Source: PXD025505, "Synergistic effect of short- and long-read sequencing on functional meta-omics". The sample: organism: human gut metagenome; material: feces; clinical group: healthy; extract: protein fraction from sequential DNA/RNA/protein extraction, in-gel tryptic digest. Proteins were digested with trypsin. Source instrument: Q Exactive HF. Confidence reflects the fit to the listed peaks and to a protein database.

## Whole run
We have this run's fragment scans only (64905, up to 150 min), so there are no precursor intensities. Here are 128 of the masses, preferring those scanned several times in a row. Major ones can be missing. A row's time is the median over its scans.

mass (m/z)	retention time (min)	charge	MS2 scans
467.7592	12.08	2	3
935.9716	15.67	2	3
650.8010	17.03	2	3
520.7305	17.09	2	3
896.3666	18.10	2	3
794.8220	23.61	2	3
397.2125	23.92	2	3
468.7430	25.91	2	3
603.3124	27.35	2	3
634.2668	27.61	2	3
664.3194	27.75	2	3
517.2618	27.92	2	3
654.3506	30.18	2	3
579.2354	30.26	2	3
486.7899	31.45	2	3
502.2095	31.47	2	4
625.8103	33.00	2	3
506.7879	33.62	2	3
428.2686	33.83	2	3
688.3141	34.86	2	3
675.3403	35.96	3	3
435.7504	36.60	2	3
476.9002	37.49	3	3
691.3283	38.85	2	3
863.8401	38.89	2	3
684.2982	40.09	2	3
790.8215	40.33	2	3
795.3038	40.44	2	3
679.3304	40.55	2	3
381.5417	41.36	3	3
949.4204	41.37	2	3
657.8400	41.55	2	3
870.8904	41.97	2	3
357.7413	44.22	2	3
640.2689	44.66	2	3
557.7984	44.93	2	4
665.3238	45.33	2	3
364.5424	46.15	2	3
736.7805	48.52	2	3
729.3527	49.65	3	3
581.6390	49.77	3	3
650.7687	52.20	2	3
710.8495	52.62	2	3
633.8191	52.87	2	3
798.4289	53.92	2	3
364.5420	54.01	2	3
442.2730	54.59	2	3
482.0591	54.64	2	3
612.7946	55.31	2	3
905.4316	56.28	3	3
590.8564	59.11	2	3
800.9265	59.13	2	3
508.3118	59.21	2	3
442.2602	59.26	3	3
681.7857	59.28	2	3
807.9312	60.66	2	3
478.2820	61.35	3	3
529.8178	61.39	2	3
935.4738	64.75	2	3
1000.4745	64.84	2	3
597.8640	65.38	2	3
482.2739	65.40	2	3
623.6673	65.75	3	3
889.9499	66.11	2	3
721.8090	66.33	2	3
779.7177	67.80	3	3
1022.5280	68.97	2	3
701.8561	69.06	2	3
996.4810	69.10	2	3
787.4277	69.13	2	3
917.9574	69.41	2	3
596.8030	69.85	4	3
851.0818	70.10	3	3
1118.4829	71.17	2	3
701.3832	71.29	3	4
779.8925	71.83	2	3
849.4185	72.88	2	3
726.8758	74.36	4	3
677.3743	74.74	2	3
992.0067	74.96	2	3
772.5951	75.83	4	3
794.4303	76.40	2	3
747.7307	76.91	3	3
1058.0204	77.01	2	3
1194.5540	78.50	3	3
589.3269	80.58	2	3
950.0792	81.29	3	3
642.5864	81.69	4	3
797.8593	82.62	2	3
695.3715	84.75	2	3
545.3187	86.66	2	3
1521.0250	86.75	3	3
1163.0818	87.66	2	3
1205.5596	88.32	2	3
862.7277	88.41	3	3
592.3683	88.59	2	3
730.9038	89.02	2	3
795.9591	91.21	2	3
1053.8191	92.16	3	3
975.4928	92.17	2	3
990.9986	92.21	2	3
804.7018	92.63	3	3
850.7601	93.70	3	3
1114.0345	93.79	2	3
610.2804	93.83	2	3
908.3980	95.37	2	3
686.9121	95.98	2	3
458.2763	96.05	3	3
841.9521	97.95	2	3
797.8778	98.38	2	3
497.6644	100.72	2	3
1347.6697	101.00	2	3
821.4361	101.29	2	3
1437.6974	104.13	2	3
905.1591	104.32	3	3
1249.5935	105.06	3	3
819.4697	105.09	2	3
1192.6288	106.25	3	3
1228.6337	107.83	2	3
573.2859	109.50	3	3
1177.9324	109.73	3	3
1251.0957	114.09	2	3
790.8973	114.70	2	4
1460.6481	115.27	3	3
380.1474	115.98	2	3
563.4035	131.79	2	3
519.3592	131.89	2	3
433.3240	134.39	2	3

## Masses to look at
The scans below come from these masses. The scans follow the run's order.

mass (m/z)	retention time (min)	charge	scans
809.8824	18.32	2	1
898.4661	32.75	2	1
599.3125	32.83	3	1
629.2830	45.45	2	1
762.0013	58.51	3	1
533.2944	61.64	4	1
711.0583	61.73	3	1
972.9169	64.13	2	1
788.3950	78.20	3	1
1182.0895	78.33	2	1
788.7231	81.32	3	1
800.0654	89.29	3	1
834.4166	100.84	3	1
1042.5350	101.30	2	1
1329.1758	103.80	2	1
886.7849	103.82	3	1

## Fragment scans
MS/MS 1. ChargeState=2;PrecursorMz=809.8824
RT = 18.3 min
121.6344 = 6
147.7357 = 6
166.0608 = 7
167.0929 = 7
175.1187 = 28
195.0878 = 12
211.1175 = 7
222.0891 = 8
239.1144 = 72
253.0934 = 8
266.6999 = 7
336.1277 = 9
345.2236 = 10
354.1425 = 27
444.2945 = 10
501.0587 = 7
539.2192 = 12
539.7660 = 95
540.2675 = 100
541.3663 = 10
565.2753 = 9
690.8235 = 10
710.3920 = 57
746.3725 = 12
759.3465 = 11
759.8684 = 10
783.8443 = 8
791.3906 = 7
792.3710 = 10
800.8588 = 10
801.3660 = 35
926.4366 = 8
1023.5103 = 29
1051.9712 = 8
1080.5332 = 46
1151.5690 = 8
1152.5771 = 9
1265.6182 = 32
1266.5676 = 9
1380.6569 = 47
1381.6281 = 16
Best candidate: THDNAGPTDHEVGIR
Assignment confidence: high, 99%
Matched peaks: 175.1187: y1; 211.1175: a2; 239.1144: b2; 253.0934: int HD; 336.1277: b3-H2O; 345.2236: y3; 354.1425: b3; 444.2945: y4; 539.2192: b5; 690.8235: y13++; 710.3920: y6; 759.3465: y14++; 801.3660: p-NH3++; 1023.5103: y9; 1080.5332: y10; 1151.5690: y11; 1152.5771: y11 M+1; 1265.6182: y12; 1380.6569: y13

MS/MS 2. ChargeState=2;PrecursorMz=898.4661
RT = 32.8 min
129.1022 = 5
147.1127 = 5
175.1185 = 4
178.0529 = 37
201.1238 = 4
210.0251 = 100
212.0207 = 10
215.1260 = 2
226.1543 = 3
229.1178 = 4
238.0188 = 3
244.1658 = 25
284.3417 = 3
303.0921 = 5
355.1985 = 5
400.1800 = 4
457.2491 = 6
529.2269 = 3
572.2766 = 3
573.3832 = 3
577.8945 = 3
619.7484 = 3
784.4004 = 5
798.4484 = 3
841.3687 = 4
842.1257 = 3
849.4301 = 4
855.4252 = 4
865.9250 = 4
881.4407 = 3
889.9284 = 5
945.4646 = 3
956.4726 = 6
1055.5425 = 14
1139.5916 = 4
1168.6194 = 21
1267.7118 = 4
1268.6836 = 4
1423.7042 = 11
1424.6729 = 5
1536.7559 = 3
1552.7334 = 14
Best candidate: VEGNEVLVTRPNDEPK
Assignment confidence: high, 99%
Matched peaks: 129.1022: y1-H2O; 147.1127: y1; 201.1238: a2; 226.1543: y2-H2O; 229.1178: b2; 244.1658: y2; 355.1985: y3-H2O; 400.1800: b4; 529.2269: b5; 784.4004: y14++; 855.4252: y7; 889.9284: p-NH3++; 956.4726: y8; 1055.5425: y9; 1168.6194: y10; 1267.7118: y11; 1423.7042: b13; 1552.7334: b14

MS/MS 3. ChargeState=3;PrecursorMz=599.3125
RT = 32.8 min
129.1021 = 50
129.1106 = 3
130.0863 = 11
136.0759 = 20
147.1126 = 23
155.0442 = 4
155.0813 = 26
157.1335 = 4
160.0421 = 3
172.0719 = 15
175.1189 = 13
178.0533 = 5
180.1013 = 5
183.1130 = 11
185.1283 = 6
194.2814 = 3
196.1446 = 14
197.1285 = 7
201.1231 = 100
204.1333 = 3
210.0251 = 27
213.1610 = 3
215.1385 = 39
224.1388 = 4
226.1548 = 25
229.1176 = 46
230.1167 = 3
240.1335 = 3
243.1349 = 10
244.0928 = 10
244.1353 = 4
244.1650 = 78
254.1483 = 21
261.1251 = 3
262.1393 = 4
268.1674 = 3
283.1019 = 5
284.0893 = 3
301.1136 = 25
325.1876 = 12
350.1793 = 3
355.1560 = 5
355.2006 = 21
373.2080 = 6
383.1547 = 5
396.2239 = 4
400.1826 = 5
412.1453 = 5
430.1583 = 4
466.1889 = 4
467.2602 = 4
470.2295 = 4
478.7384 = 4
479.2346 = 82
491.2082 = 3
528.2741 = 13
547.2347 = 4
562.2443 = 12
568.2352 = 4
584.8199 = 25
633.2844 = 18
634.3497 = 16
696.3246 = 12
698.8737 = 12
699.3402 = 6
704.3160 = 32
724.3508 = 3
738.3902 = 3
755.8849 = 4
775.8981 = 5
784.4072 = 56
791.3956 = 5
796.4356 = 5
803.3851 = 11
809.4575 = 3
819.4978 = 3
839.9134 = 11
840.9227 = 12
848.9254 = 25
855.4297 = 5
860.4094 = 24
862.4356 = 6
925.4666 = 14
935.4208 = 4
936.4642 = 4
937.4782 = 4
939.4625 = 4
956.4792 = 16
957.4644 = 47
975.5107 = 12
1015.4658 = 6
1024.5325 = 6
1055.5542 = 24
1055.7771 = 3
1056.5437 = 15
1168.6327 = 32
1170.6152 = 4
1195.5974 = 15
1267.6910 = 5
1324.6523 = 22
The same neutral mass as scan 2, at another charge and at about the same time. The peaks in common include that scan's y1, y2, y7, y8, y9, y10, y11 and y14++.
Best candidate: VEGNEVLVTRPNDEPK
Assignment confidence: high, 99%
Matched peaks: 129.1021: y1-H2O; 130.0863: y1-NH3; 147.1126: y1; 172.0719: int GN; 201.1231: a2; 213.1610: int VL; 226.1548: y2-H2O; 229.1176: b2; 244.0928: int NE; 244.1650: y2; 283.1019: int EGN-H2O; 301.1136: int EGN; 355.2006: y3-H2O; 373.2080: y3; 383.1547: b4-NH3; 400.1826: b4; 430.1583: int EGNE; 470.2295: y4-H2O; 478.7384: y8++; 528.2741: y9++; 584.8199: y10++; 634.3497: y11++; 698.8737: y12++; 724.3508: b7-NH3; 755.8849: y13++; 775.8981: y14-NH3++; 784.4072: y14++; 839.9134: y15-H2O++; 848.9254: y15++; 855.4297: y7; 939.4625: y8-NH3; 956.4792: y8; 1055.5542: y9; 1168.6327: y10; 1267.6910: y11

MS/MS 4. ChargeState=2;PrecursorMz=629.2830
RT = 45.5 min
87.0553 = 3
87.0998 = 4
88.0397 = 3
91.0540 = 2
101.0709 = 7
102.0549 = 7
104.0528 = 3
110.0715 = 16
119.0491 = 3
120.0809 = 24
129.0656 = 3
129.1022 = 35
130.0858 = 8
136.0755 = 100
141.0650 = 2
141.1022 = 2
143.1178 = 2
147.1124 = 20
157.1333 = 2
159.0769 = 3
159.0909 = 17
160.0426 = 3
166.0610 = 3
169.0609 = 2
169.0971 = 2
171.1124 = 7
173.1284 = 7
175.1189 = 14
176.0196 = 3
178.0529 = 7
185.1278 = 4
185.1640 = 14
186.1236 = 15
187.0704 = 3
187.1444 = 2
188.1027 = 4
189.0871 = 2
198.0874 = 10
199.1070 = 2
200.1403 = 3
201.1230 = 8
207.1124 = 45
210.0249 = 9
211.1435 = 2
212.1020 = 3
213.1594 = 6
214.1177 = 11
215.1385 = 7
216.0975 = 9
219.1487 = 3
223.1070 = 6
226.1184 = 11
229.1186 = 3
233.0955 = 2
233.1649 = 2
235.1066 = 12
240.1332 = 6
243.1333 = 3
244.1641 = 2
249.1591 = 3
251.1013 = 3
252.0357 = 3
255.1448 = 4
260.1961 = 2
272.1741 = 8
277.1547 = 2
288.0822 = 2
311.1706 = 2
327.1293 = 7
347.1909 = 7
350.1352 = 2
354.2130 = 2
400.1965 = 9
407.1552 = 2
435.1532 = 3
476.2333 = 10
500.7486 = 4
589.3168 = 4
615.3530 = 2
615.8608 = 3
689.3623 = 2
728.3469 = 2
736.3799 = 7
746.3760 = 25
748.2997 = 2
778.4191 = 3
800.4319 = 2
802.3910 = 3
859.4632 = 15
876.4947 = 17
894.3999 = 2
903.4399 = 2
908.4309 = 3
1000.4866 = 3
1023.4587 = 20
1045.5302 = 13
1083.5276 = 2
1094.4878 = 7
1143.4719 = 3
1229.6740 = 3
Best candidate: YAN(deam)GDFIEAEK
Assignment confidence: high, 99%
Matched peaks: 88.0397: imm. D; 102.0549: imm. E; 120.0809: imm. F; 129.1022: y1-H2O; 130.0858: y1-NH3; 136.0755: imm. Y; 147.1124: y1; 207.1124: a2; 235.1066: b2; 288.0822: int N(deam)GD; 347.1909: y3; 350.1352: b3; 407.1552: b4; 476.2333: y4; 589.3168: y5; 736.3799: y6; 908.4309: y8; 1023.4587: y9; 1094.4878: y10

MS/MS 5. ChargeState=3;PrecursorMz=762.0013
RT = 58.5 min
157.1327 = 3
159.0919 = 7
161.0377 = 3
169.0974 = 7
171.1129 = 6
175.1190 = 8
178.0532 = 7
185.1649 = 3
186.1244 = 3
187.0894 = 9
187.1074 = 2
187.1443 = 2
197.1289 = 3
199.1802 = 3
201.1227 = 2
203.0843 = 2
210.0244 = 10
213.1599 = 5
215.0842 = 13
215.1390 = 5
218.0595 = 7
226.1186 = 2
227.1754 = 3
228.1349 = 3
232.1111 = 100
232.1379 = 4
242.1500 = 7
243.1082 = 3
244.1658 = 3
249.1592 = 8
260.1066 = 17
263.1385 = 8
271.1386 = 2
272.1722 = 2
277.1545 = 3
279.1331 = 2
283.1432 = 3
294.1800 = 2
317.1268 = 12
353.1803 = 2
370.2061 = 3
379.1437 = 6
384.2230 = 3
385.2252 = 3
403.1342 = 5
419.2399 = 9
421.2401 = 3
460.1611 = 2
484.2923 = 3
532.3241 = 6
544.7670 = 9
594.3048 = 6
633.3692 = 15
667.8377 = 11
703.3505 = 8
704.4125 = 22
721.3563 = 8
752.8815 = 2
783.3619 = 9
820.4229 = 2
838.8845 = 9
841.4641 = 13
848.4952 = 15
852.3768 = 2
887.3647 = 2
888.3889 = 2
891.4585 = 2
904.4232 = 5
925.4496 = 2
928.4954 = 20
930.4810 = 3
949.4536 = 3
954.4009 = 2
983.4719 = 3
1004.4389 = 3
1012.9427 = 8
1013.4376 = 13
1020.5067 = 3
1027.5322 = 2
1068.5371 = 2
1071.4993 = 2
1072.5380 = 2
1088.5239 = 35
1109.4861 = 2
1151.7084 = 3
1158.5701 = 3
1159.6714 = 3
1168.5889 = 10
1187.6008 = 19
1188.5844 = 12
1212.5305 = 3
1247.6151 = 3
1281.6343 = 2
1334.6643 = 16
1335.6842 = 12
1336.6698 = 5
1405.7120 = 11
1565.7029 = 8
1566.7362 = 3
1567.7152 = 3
Best candidate: C(cam)VGC(cam)NQC(cam)AFVC(cam)SHATIRPF
Assignment confidence: high, 99%
Matched peaks: 187.1443: int TI-CO; 197.1289: int TI-H2O; 215.1390: int TI; 218.0595: int GC(cam); 232.1111: a2; 243.1082: int NQ; 260.1066: b2; 263.1385: y2; 317.1268: b3; 379.1437: int C(cam)AF; 419.2399: y3; 421.2401: y7++; 460.1611: int GC(cam)NQ; 532.3241: y4; 544.7670: y9++; 594.3048: y10++; 633.3692: y5; 667.8377: y11++; 703.3505: y12++; 704.4125: y6; 783.3619: y13++; 838.8845: y14-NH3++; 841.4641: y7; 904.4232: y15++; 928.4954: y8; 1004.4389: y17-NH3++; 1012.9427: y17++; 1013.4376: y17++ M+1; 1071.4993: y9-NH3; 1088.5239: y9; 1187.6008: y10; 1334.6643: y11; 1405.7120: y12

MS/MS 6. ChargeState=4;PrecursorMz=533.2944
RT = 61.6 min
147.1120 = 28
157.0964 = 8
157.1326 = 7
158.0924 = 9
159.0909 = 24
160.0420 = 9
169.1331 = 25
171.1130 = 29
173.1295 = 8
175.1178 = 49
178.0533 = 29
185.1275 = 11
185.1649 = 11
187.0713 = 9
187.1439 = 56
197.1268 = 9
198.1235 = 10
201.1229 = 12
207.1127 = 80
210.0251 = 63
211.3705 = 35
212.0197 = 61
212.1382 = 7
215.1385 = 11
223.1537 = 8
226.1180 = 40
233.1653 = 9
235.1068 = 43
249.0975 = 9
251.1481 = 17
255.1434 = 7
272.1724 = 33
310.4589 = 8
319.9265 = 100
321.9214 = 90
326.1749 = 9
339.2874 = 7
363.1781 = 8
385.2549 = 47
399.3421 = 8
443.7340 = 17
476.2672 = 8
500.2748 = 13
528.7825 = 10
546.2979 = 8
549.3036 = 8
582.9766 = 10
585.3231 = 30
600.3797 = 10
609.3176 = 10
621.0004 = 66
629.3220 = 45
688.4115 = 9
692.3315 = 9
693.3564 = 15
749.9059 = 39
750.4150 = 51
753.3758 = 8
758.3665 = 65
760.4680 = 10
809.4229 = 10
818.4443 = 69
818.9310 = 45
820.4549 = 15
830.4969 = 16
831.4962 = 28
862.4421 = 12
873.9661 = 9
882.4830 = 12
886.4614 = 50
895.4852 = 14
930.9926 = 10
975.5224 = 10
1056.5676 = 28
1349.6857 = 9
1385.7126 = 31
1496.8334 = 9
Best candidate: VGIPQHLSELGIKEEDLPR
Assignment confidence: high, 99%
Matched peaks: 157.0964: b2; 158.0924: y1-NH3; 175.1178: y1; 255.1434: y2-NH3; 272.1724: y2; 363.1781: int PQH; 385.2549: y3; 443.7340: y7++; 500.2748: y4; 528.7825: y9++; 585.3231: y10++; 621.0004: y16+++; 629.3220: y5; 692.3315: int PQHLSE; 693.3564: y12++; 749.9059: y13++; 758.3665: y6; 809.4229: y14-H2O++; 818.4443: y14++; 873.9661: y15-NH3++; 882.4830: y15++; 886.4614: y7; 930.9926: y16++; 1056.5676: y9; 1385.7126: y12

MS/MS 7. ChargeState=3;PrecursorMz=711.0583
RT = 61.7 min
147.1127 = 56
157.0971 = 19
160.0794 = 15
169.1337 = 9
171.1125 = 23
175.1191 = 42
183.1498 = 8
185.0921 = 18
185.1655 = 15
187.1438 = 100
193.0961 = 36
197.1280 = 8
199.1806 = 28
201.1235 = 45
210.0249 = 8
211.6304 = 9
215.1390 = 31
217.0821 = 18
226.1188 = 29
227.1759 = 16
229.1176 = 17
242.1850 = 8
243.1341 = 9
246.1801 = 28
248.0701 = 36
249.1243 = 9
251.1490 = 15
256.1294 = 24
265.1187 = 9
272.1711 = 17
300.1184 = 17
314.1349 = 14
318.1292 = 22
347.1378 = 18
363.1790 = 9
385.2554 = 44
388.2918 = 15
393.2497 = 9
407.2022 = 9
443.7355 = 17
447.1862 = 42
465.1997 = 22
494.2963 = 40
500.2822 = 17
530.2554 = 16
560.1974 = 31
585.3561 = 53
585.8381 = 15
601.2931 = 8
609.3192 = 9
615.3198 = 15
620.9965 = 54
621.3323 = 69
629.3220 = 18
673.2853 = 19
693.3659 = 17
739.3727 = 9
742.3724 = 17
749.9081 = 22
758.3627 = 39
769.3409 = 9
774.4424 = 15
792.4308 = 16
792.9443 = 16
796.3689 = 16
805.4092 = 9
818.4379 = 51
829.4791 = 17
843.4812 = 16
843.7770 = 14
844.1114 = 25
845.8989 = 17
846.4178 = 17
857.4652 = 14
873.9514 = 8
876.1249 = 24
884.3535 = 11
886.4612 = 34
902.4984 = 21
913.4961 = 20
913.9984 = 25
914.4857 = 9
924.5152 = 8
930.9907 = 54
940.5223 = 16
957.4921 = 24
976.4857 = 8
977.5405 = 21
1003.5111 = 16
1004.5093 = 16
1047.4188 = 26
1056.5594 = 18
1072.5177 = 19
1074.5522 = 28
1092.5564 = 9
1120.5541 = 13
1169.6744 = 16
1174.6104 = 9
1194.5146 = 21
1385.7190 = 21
Best candidate: VGIPQHLSELGIKEEDLPR selected as M+1
Assignment confidence: high, 99%
Matched peaks: 157.0971: b2; 175.1191: y1; 242.1850: a3; 272.1711: y2; 363.1790: int PQH; 385.2554: y3; 443.7355: y7++; 500.2822: y4; 615.3198: b6-NH3; 620.9965: y16+++; 621.3323: y16+++ M+1; 629.3220: y5; 693.3659: y12++; 749.9081: y13++; 758.3627: y6; 818.4379: y14++; 873.9514: y15-NH3++; 886.4612: y7; 930.9907: y16++; 1056.5594: y9; 1385.7190: y12

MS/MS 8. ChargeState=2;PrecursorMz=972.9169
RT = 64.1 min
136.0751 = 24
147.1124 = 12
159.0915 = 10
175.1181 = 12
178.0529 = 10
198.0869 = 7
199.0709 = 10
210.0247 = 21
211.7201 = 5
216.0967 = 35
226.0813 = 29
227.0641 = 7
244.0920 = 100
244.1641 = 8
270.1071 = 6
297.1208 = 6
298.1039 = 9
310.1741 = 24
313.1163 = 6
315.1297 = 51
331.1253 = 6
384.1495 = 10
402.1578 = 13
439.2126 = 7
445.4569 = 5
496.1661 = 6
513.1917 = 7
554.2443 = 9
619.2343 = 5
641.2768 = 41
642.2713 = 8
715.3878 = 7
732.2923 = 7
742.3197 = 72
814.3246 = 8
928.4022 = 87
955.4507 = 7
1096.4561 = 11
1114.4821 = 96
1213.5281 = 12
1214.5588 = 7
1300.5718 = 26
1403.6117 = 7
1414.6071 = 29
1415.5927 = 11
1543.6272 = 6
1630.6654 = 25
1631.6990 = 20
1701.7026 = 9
Best candidate: NEASENSVWWTSDEYK
Assignment confidence: high, 99%
Matched peaks: 136.0751: imm. Y; 147.1124: y1; 159.0915: imm. W; 216.0967: a2; 226.0813: b2-H2O; 227.0641: b2-NH3; 244.0920: b2; 297.1208: b3-H2O; 298.1039: b3-NH3; 310.1741: y2; 315.1297: b3; 331.1253: int SEN; 384.1495: b4-H2O; 402.1578: b4; 439.2126: y3; 513.1917: b5-H2O; 554.2443: y4; 641.2768: y5; 642.2713: y10-NH3++; 742.3197: y6; 814.3246: b8-NH3; 928.4022: y7; 1096.4561: y8-H2O; 1114.4821: y8; 1300.5718: y10; 1414.6071: y11

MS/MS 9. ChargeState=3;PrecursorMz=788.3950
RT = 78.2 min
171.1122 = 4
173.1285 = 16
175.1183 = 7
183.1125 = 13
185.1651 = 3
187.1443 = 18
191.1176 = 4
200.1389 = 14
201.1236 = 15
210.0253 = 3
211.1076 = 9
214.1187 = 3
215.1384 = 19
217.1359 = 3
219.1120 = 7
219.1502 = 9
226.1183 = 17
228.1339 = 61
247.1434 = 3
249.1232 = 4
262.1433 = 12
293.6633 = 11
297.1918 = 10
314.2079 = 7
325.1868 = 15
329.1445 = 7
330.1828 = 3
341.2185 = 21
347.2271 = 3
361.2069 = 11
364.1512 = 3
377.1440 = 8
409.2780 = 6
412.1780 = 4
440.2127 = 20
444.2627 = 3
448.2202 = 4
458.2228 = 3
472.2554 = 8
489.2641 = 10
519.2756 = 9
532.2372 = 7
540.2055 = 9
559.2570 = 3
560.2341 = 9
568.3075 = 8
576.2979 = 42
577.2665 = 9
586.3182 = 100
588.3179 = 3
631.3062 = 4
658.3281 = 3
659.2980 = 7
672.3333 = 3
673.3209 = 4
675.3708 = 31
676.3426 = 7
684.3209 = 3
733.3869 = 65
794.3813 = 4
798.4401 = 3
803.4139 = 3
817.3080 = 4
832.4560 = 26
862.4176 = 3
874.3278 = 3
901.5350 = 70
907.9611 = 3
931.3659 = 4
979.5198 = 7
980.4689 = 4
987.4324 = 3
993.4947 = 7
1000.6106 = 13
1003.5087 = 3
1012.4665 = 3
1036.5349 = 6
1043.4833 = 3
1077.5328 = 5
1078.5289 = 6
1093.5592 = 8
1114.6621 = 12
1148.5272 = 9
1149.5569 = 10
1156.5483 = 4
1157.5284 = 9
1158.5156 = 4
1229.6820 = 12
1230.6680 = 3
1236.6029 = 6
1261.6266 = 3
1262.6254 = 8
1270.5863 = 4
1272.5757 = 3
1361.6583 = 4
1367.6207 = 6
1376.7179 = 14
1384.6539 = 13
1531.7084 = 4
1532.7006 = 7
Best candidate: INLIGEHTDYNGGFVFPGAVDK
Assignment confidence: high, 99%
Matched peaks: 200.1389: a2; 211.1076: b2-NH3; 226.1183: int PGA; 228.1339: b2; 262.1433: y2; 293.6633: y6++; 325.1868: int PGAV; 341.2185: b3; 361.2069: y3; 440.2127: int PGAVD; 489.2641: y5; 568.3075: y6-H2O; 586.3182: y6; 684.3209: b13-NH3++; 733.3869: y7; 832.4560: y8; 862.4176: y16++; 979.5198: y9; 993.4947: b9; 1036.5349: y10; 1093.5592: y11; 1156.5483: b10; 1270.5863: b11; 1367.6207: b13-NH3; 1384.6539: b13; 1531.7084: b14; 1532.7006: b14 M+1

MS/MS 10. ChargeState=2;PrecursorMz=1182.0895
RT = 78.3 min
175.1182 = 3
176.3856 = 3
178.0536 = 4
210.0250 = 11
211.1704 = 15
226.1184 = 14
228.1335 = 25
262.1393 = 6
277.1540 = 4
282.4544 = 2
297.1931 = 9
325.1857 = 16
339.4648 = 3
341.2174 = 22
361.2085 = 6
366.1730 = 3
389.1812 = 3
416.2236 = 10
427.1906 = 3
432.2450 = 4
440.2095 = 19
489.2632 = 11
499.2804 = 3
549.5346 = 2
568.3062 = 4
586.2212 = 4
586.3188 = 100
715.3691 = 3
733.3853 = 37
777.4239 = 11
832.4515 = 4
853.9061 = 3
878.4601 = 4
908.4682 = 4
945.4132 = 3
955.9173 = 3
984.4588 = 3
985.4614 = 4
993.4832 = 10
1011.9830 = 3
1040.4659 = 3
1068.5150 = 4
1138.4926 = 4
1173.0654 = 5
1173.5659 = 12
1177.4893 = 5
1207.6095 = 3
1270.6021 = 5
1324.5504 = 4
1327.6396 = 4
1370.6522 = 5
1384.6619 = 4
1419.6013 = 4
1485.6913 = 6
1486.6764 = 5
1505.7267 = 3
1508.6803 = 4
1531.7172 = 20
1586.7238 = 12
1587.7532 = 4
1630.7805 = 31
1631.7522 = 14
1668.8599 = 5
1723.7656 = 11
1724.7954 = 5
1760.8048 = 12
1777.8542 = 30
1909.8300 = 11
Same neutral mass as scan 9, in a different charge state and at about the same time. Shared peaks include that scan's b13, b14, y2, y3, y5, y6, y7 and y8.
Best candidate: INLIGEHTDYNGGFVFPGAVDK
Assignment confidence: high, 99%
Matched peaks: 226.1184: int PGA; 228.1335: b2; 262.1393: y2; 325.1857: int PGAV; 341.2174: b3; 361.2085: y3; 432.2450: y4; 440.2095: int PGAVD; 489.2632: y5; 568.3062: y6-H2O; 586.3188: y6; 715.3691: y7-H2O; 733.3853: y7; 777.4239: b7; 832.4515: y8; 853.9061: y16-NH3++; 878.4601: b8; 993.4832: b9; 1011.9830: y19++; 1068.5150: y20++; 1173.0654: p-H2O++; 1173.5659: p-NH3++; 1207.6095: y12; 1270.6021: b11; 1327.6396: b12; 1370.6522: y13; 1384.6619: b13; 1485.6913: y14; 1531.7172: b14; 1586.7238: y15; 1630.7805: b15; 1760.8048: b16-NH3; 1777.8542: b16

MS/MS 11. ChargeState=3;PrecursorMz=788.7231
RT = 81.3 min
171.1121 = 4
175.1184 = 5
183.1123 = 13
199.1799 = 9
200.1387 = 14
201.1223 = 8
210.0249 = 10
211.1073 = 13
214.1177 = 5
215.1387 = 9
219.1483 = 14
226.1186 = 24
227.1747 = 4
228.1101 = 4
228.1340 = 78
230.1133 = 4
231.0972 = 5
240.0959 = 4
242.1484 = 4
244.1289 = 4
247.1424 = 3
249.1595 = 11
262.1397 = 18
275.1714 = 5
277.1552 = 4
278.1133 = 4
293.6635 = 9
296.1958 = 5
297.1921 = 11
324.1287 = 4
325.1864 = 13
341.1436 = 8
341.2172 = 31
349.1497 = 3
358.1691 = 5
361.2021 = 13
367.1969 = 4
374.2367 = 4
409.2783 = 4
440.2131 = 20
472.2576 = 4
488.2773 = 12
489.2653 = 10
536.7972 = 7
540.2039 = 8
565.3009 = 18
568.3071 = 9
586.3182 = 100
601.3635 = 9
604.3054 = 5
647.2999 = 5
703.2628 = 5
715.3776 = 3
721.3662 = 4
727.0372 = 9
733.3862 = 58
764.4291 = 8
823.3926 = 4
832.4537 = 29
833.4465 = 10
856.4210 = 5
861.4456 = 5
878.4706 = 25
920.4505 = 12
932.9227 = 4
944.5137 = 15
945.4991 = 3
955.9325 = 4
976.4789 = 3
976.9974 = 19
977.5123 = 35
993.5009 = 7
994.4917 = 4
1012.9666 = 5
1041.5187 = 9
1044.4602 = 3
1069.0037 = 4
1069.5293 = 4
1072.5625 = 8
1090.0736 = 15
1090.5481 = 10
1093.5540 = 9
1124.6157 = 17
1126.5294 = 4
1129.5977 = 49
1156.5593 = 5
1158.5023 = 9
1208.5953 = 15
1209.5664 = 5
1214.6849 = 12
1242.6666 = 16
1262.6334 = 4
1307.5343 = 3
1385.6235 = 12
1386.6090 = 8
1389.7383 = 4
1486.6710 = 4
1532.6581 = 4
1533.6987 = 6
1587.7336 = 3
Relative to scan 10, the neutral mass is about 0.98 Da heavier. Recurring here: scan 10's b8, b9, y2, y3, y5, y6, y7 and y8. Shifted by that mass, divided by the ion's charge: scan 10's b13 to 1385.6235, y12 to 1208.5953, y14 to 1486.6710, y15 to 1587.7336, y20++ to 1069.0037.
Best candidate: INLIGEHTDYN(deam)GGFVFPGAVDK
Assignment confidence: high, 99%
Matched peaks: 171.1121: int IG; 199.1799: int LI-CO; 200.1387: a2; 211.1073: b2-NH3; 219.1483: int FV-CO; 226.1186: int PGA; 227.1747: int LI; 228.1340: b2; 244.1289: y2-H2O; 247.1424: int FV; 262.1397: y2; 293.6635: y6++; 324.1287: int GEH; 325.1864: int PGAV; 341.2172: b3; 361.2021: y3; 367.1969: y7++; 440.2131: int PGAVD; 489.2653: y5; 568.3071: y6-H2O; 586.3182: y6; 715.3776: y7-H2O; 733.3862: y7; 832.4537: y8; 861.4456: b8-NH3; 878.4706: b8; 955.9325: y18++; 976.4789: b9-NH3; 993.5009: b9; 1069.0037: y20++; 1093.5540: y11; 1156.5593: b10; 1208.5953: y12; 1385.6235: b13; 1486.6710: y14; 1587.7336: y15

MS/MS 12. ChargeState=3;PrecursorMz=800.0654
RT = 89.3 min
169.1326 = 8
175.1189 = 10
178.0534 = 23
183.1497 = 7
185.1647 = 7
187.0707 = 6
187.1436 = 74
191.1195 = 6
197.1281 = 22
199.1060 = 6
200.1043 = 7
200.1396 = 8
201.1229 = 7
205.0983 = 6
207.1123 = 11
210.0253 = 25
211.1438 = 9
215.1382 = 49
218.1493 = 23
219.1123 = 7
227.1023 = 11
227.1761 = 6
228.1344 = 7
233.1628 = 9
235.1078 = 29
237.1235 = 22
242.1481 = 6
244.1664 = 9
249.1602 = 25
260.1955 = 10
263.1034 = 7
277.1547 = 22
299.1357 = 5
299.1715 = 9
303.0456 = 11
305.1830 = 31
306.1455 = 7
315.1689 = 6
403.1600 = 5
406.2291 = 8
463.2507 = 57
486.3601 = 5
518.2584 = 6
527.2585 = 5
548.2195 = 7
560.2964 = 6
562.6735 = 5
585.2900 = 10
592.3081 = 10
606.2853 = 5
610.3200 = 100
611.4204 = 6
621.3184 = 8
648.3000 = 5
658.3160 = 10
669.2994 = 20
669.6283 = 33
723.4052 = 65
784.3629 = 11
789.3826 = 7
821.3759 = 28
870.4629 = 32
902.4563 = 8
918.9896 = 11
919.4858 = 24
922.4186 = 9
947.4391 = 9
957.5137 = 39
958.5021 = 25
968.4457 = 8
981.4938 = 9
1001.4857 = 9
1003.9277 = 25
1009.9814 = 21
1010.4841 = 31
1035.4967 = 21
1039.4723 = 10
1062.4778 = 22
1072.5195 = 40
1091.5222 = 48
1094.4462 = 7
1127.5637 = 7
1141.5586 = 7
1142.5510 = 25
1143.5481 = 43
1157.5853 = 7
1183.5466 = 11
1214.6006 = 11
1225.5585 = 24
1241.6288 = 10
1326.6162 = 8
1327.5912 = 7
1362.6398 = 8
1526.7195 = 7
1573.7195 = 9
Best candidate: LTYGTDRLDFAADSFIFGTSAK selected as M+2
Assignment confidence: high, 99%
Matched peaks: 187.0707: int AD; 187.1436: a2; 191.1195: int FA-CO; 197.1281: b2-H2O; 200.1396: y2-H2O; 201.1229: y2-NH3; 205.0983: int FG; 207.1123: int SF-CO; 215.1382: b2; 218.1493: y2; 219.1123: int FA; 235.1078: int SF; 263.1034: int DF; 305.1830: y3; 306.1455: int FGT; 406.2291: y4; 463.2507: y5; 518.2584: b9++; 592.3081: y6-H2O; 610.3200: y6; 723.4052: y7; 789.3826: b7-H2O; 870.4629: y8; 902.4563: b8-H2O; 957.5137: y9; 981.4938: y18++; 1001.4857: y19-NH3++; 1009.9814: y19++; 1010.4841: y19++ M+1; 1035.4967: b9; 1072.5195: y10; 1091.5222: y20++; 1143.5481: y11; 1214.6006: y12; 1526.7195: b14

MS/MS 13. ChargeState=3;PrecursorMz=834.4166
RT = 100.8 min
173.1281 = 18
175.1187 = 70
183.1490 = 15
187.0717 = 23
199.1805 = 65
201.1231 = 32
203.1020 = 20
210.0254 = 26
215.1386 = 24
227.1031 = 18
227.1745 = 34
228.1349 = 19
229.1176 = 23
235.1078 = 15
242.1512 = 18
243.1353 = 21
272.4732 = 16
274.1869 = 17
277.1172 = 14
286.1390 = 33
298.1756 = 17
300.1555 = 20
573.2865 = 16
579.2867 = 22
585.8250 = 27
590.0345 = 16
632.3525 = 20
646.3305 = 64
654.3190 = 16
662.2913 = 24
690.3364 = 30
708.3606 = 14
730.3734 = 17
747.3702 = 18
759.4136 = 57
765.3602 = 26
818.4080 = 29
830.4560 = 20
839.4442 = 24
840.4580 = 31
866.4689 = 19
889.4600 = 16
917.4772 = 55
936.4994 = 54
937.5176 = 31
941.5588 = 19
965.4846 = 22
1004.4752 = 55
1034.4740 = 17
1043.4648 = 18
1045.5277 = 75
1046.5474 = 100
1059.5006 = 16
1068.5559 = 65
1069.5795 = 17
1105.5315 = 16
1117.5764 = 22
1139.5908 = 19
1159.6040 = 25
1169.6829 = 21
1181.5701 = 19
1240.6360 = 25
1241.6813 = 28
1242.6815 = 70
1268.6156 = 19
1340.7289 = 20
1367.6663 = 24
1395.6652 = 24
Best candidate: unknown

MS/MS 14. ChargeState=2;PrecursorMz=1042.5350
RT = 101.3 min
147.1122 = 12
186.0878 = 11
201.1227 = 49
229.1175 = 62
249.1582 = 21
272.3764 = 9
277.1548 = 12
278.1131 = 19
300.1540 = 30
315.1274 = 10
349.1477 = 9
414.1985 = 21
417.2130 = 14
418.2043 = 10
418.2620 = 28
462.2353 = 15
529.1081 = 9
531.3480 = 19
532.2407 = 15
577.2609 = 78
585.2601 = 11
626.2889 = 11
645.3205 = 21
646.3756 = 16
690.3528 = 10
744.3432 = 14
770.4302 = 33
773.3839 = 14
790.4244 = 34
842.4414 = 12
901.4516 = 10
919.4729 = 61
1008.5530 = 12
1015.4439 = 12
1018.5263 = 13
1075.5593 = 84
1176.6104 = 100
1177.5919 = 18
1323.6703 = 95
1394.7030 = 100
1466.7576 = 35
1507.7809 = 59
Best candidate: ELFQGLAM(ox)EKLEKDWTK selected as M+2
Assignment confidence: low, 60%
Matched peaks: 147.1122: y1; 417.2130: y3-NH3; 532.2407: y4-NH3; 842.4414: b8-CH4SO; 919.4729: y7; 1176.6104: y9; 1323.6703: y10; 1394.7030: y11; 1507.7809: y12

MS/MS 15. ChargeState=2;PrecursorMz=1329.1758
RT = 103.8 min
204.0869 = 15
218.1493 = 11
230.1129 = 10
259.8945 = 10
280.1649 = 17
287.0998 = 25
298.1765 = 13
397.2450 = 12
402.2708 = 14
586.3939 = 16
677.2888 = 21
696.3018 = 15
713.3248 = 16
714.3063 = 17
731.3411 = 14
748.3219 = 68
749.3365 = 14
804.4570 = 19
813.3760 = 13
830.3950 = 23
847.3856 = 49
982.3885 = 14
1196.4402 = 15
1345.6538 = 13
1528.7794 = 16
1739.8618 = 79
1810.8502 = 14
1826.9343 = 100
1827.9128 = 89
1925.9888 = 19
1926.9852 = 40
Best candidate: DGNFPTVVSPNPENAEALSMAIALAK selected as M+1
Assignment confidence: medium, 80%
Competing matches: DGNFPTVVSPN(deam)PENAEALSMAIALAK, very low, 5%
Matched peaks, taking the likeliest candidate: 218.1493: y2; 280.1649: int PTV-H2O; 287.0998: b3; 298.1765: int PTV; 397.2450: int PTVV; 402.2708: y4; 586.3939: y6; 713.3248: b7-H2O; 714.3063: b7-NH3; 731.3411: b7; 804.4570: y8; 813.3760: b8-NH3; 830.3950: b8; 1528.7794: y15; 1826.9343: y18; 1925.9888: y19; 1926.9852: y19 M+1

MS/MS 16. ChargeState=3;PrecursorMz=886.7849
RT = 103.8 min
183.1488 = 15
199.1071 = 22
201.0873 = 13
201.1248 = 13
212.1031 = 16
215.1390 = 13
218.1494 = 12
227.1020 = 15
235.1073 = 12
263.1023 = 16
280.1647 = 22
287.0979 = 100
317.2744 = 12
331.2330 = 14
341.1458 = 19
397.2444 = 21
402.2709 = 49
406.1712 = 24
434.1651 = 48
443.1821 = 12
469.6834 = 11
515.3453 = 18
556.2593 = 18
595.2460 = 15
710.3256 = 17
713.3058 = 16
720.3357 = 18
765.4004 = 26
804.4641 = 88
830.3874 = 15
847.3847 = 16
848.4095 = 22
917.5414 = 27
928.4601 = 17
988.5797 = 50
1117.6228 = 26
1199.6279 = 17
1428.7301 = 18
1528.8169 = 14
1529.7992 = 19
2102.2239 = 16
Best candidate: DGNFPTVVSPNPENAEALSMAIALAK selected as M+2
Assignment confidence: medium, 70%
Competing matches: DGNFPTVVSPNPEN(deam)AEALSMAIALAK selected as M+1, very low, 15%
Matched peaks, taking the likeliest candidate: 199.1071: int PT; 201.0873: int AE; 201.1248: y2-NH3; 212.1031: int PN; 218.1494: y2; 227.1020: int PE; 287.0979: b3; 331.2330: y3; 341.1458: int NPE; 397.2444: int PTVV; 402.2709: y4; 406.1712: a4; 434.1651: b4; 804.4641: y8; 917.5414: y9; 988.5797: y10; 1117.6228: y11; 1528.8169: y15

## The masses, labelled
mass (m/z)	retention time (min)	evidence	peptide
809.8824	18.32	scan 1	THDNAGPTDHEVGIR
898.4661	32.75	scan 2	VEGNEVLVTRPNDEPK
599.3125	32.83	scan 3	VEGNEVLVTRPNDEPK
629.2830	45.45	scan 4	YAN(deam)GDFIEAEK
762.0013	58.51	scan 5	C(cam)VGC(cam)NQC(cam)AFVC(cam)SHATIRPF
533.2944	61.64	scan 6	VGIPQHLSELGIKEEDLPR
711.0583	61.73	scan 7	VGIPQHLSELGIKEEDLPR selected as M+1
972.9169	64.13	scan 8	NEASENSVWWTSDEYK
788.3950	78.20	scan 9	INLIGEHTDYNGGFVFPGAVDK
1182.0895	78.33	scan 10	INLIGEHTDYNGGFVFPGAVDK
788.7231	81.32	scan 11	INLIGEHTDYN(deam)GGFVFPGAVDK
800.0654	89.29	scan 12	LTYGTDRLDFAADSFIFGTSAK selected as M+2
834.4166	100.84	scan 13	not assigned
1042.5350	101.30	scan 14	ELFQGLAM(ox)EKLEKDWTK selected as M+2 (uncertain)
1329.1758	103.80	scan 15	DGNFPTVVSPNPENAEALSMAIALAK selected as M+1 (uncertain)
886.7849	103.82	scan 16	DGNFPTVVSPNPENAEALSMAIALAK selected as M+2 (uncertain)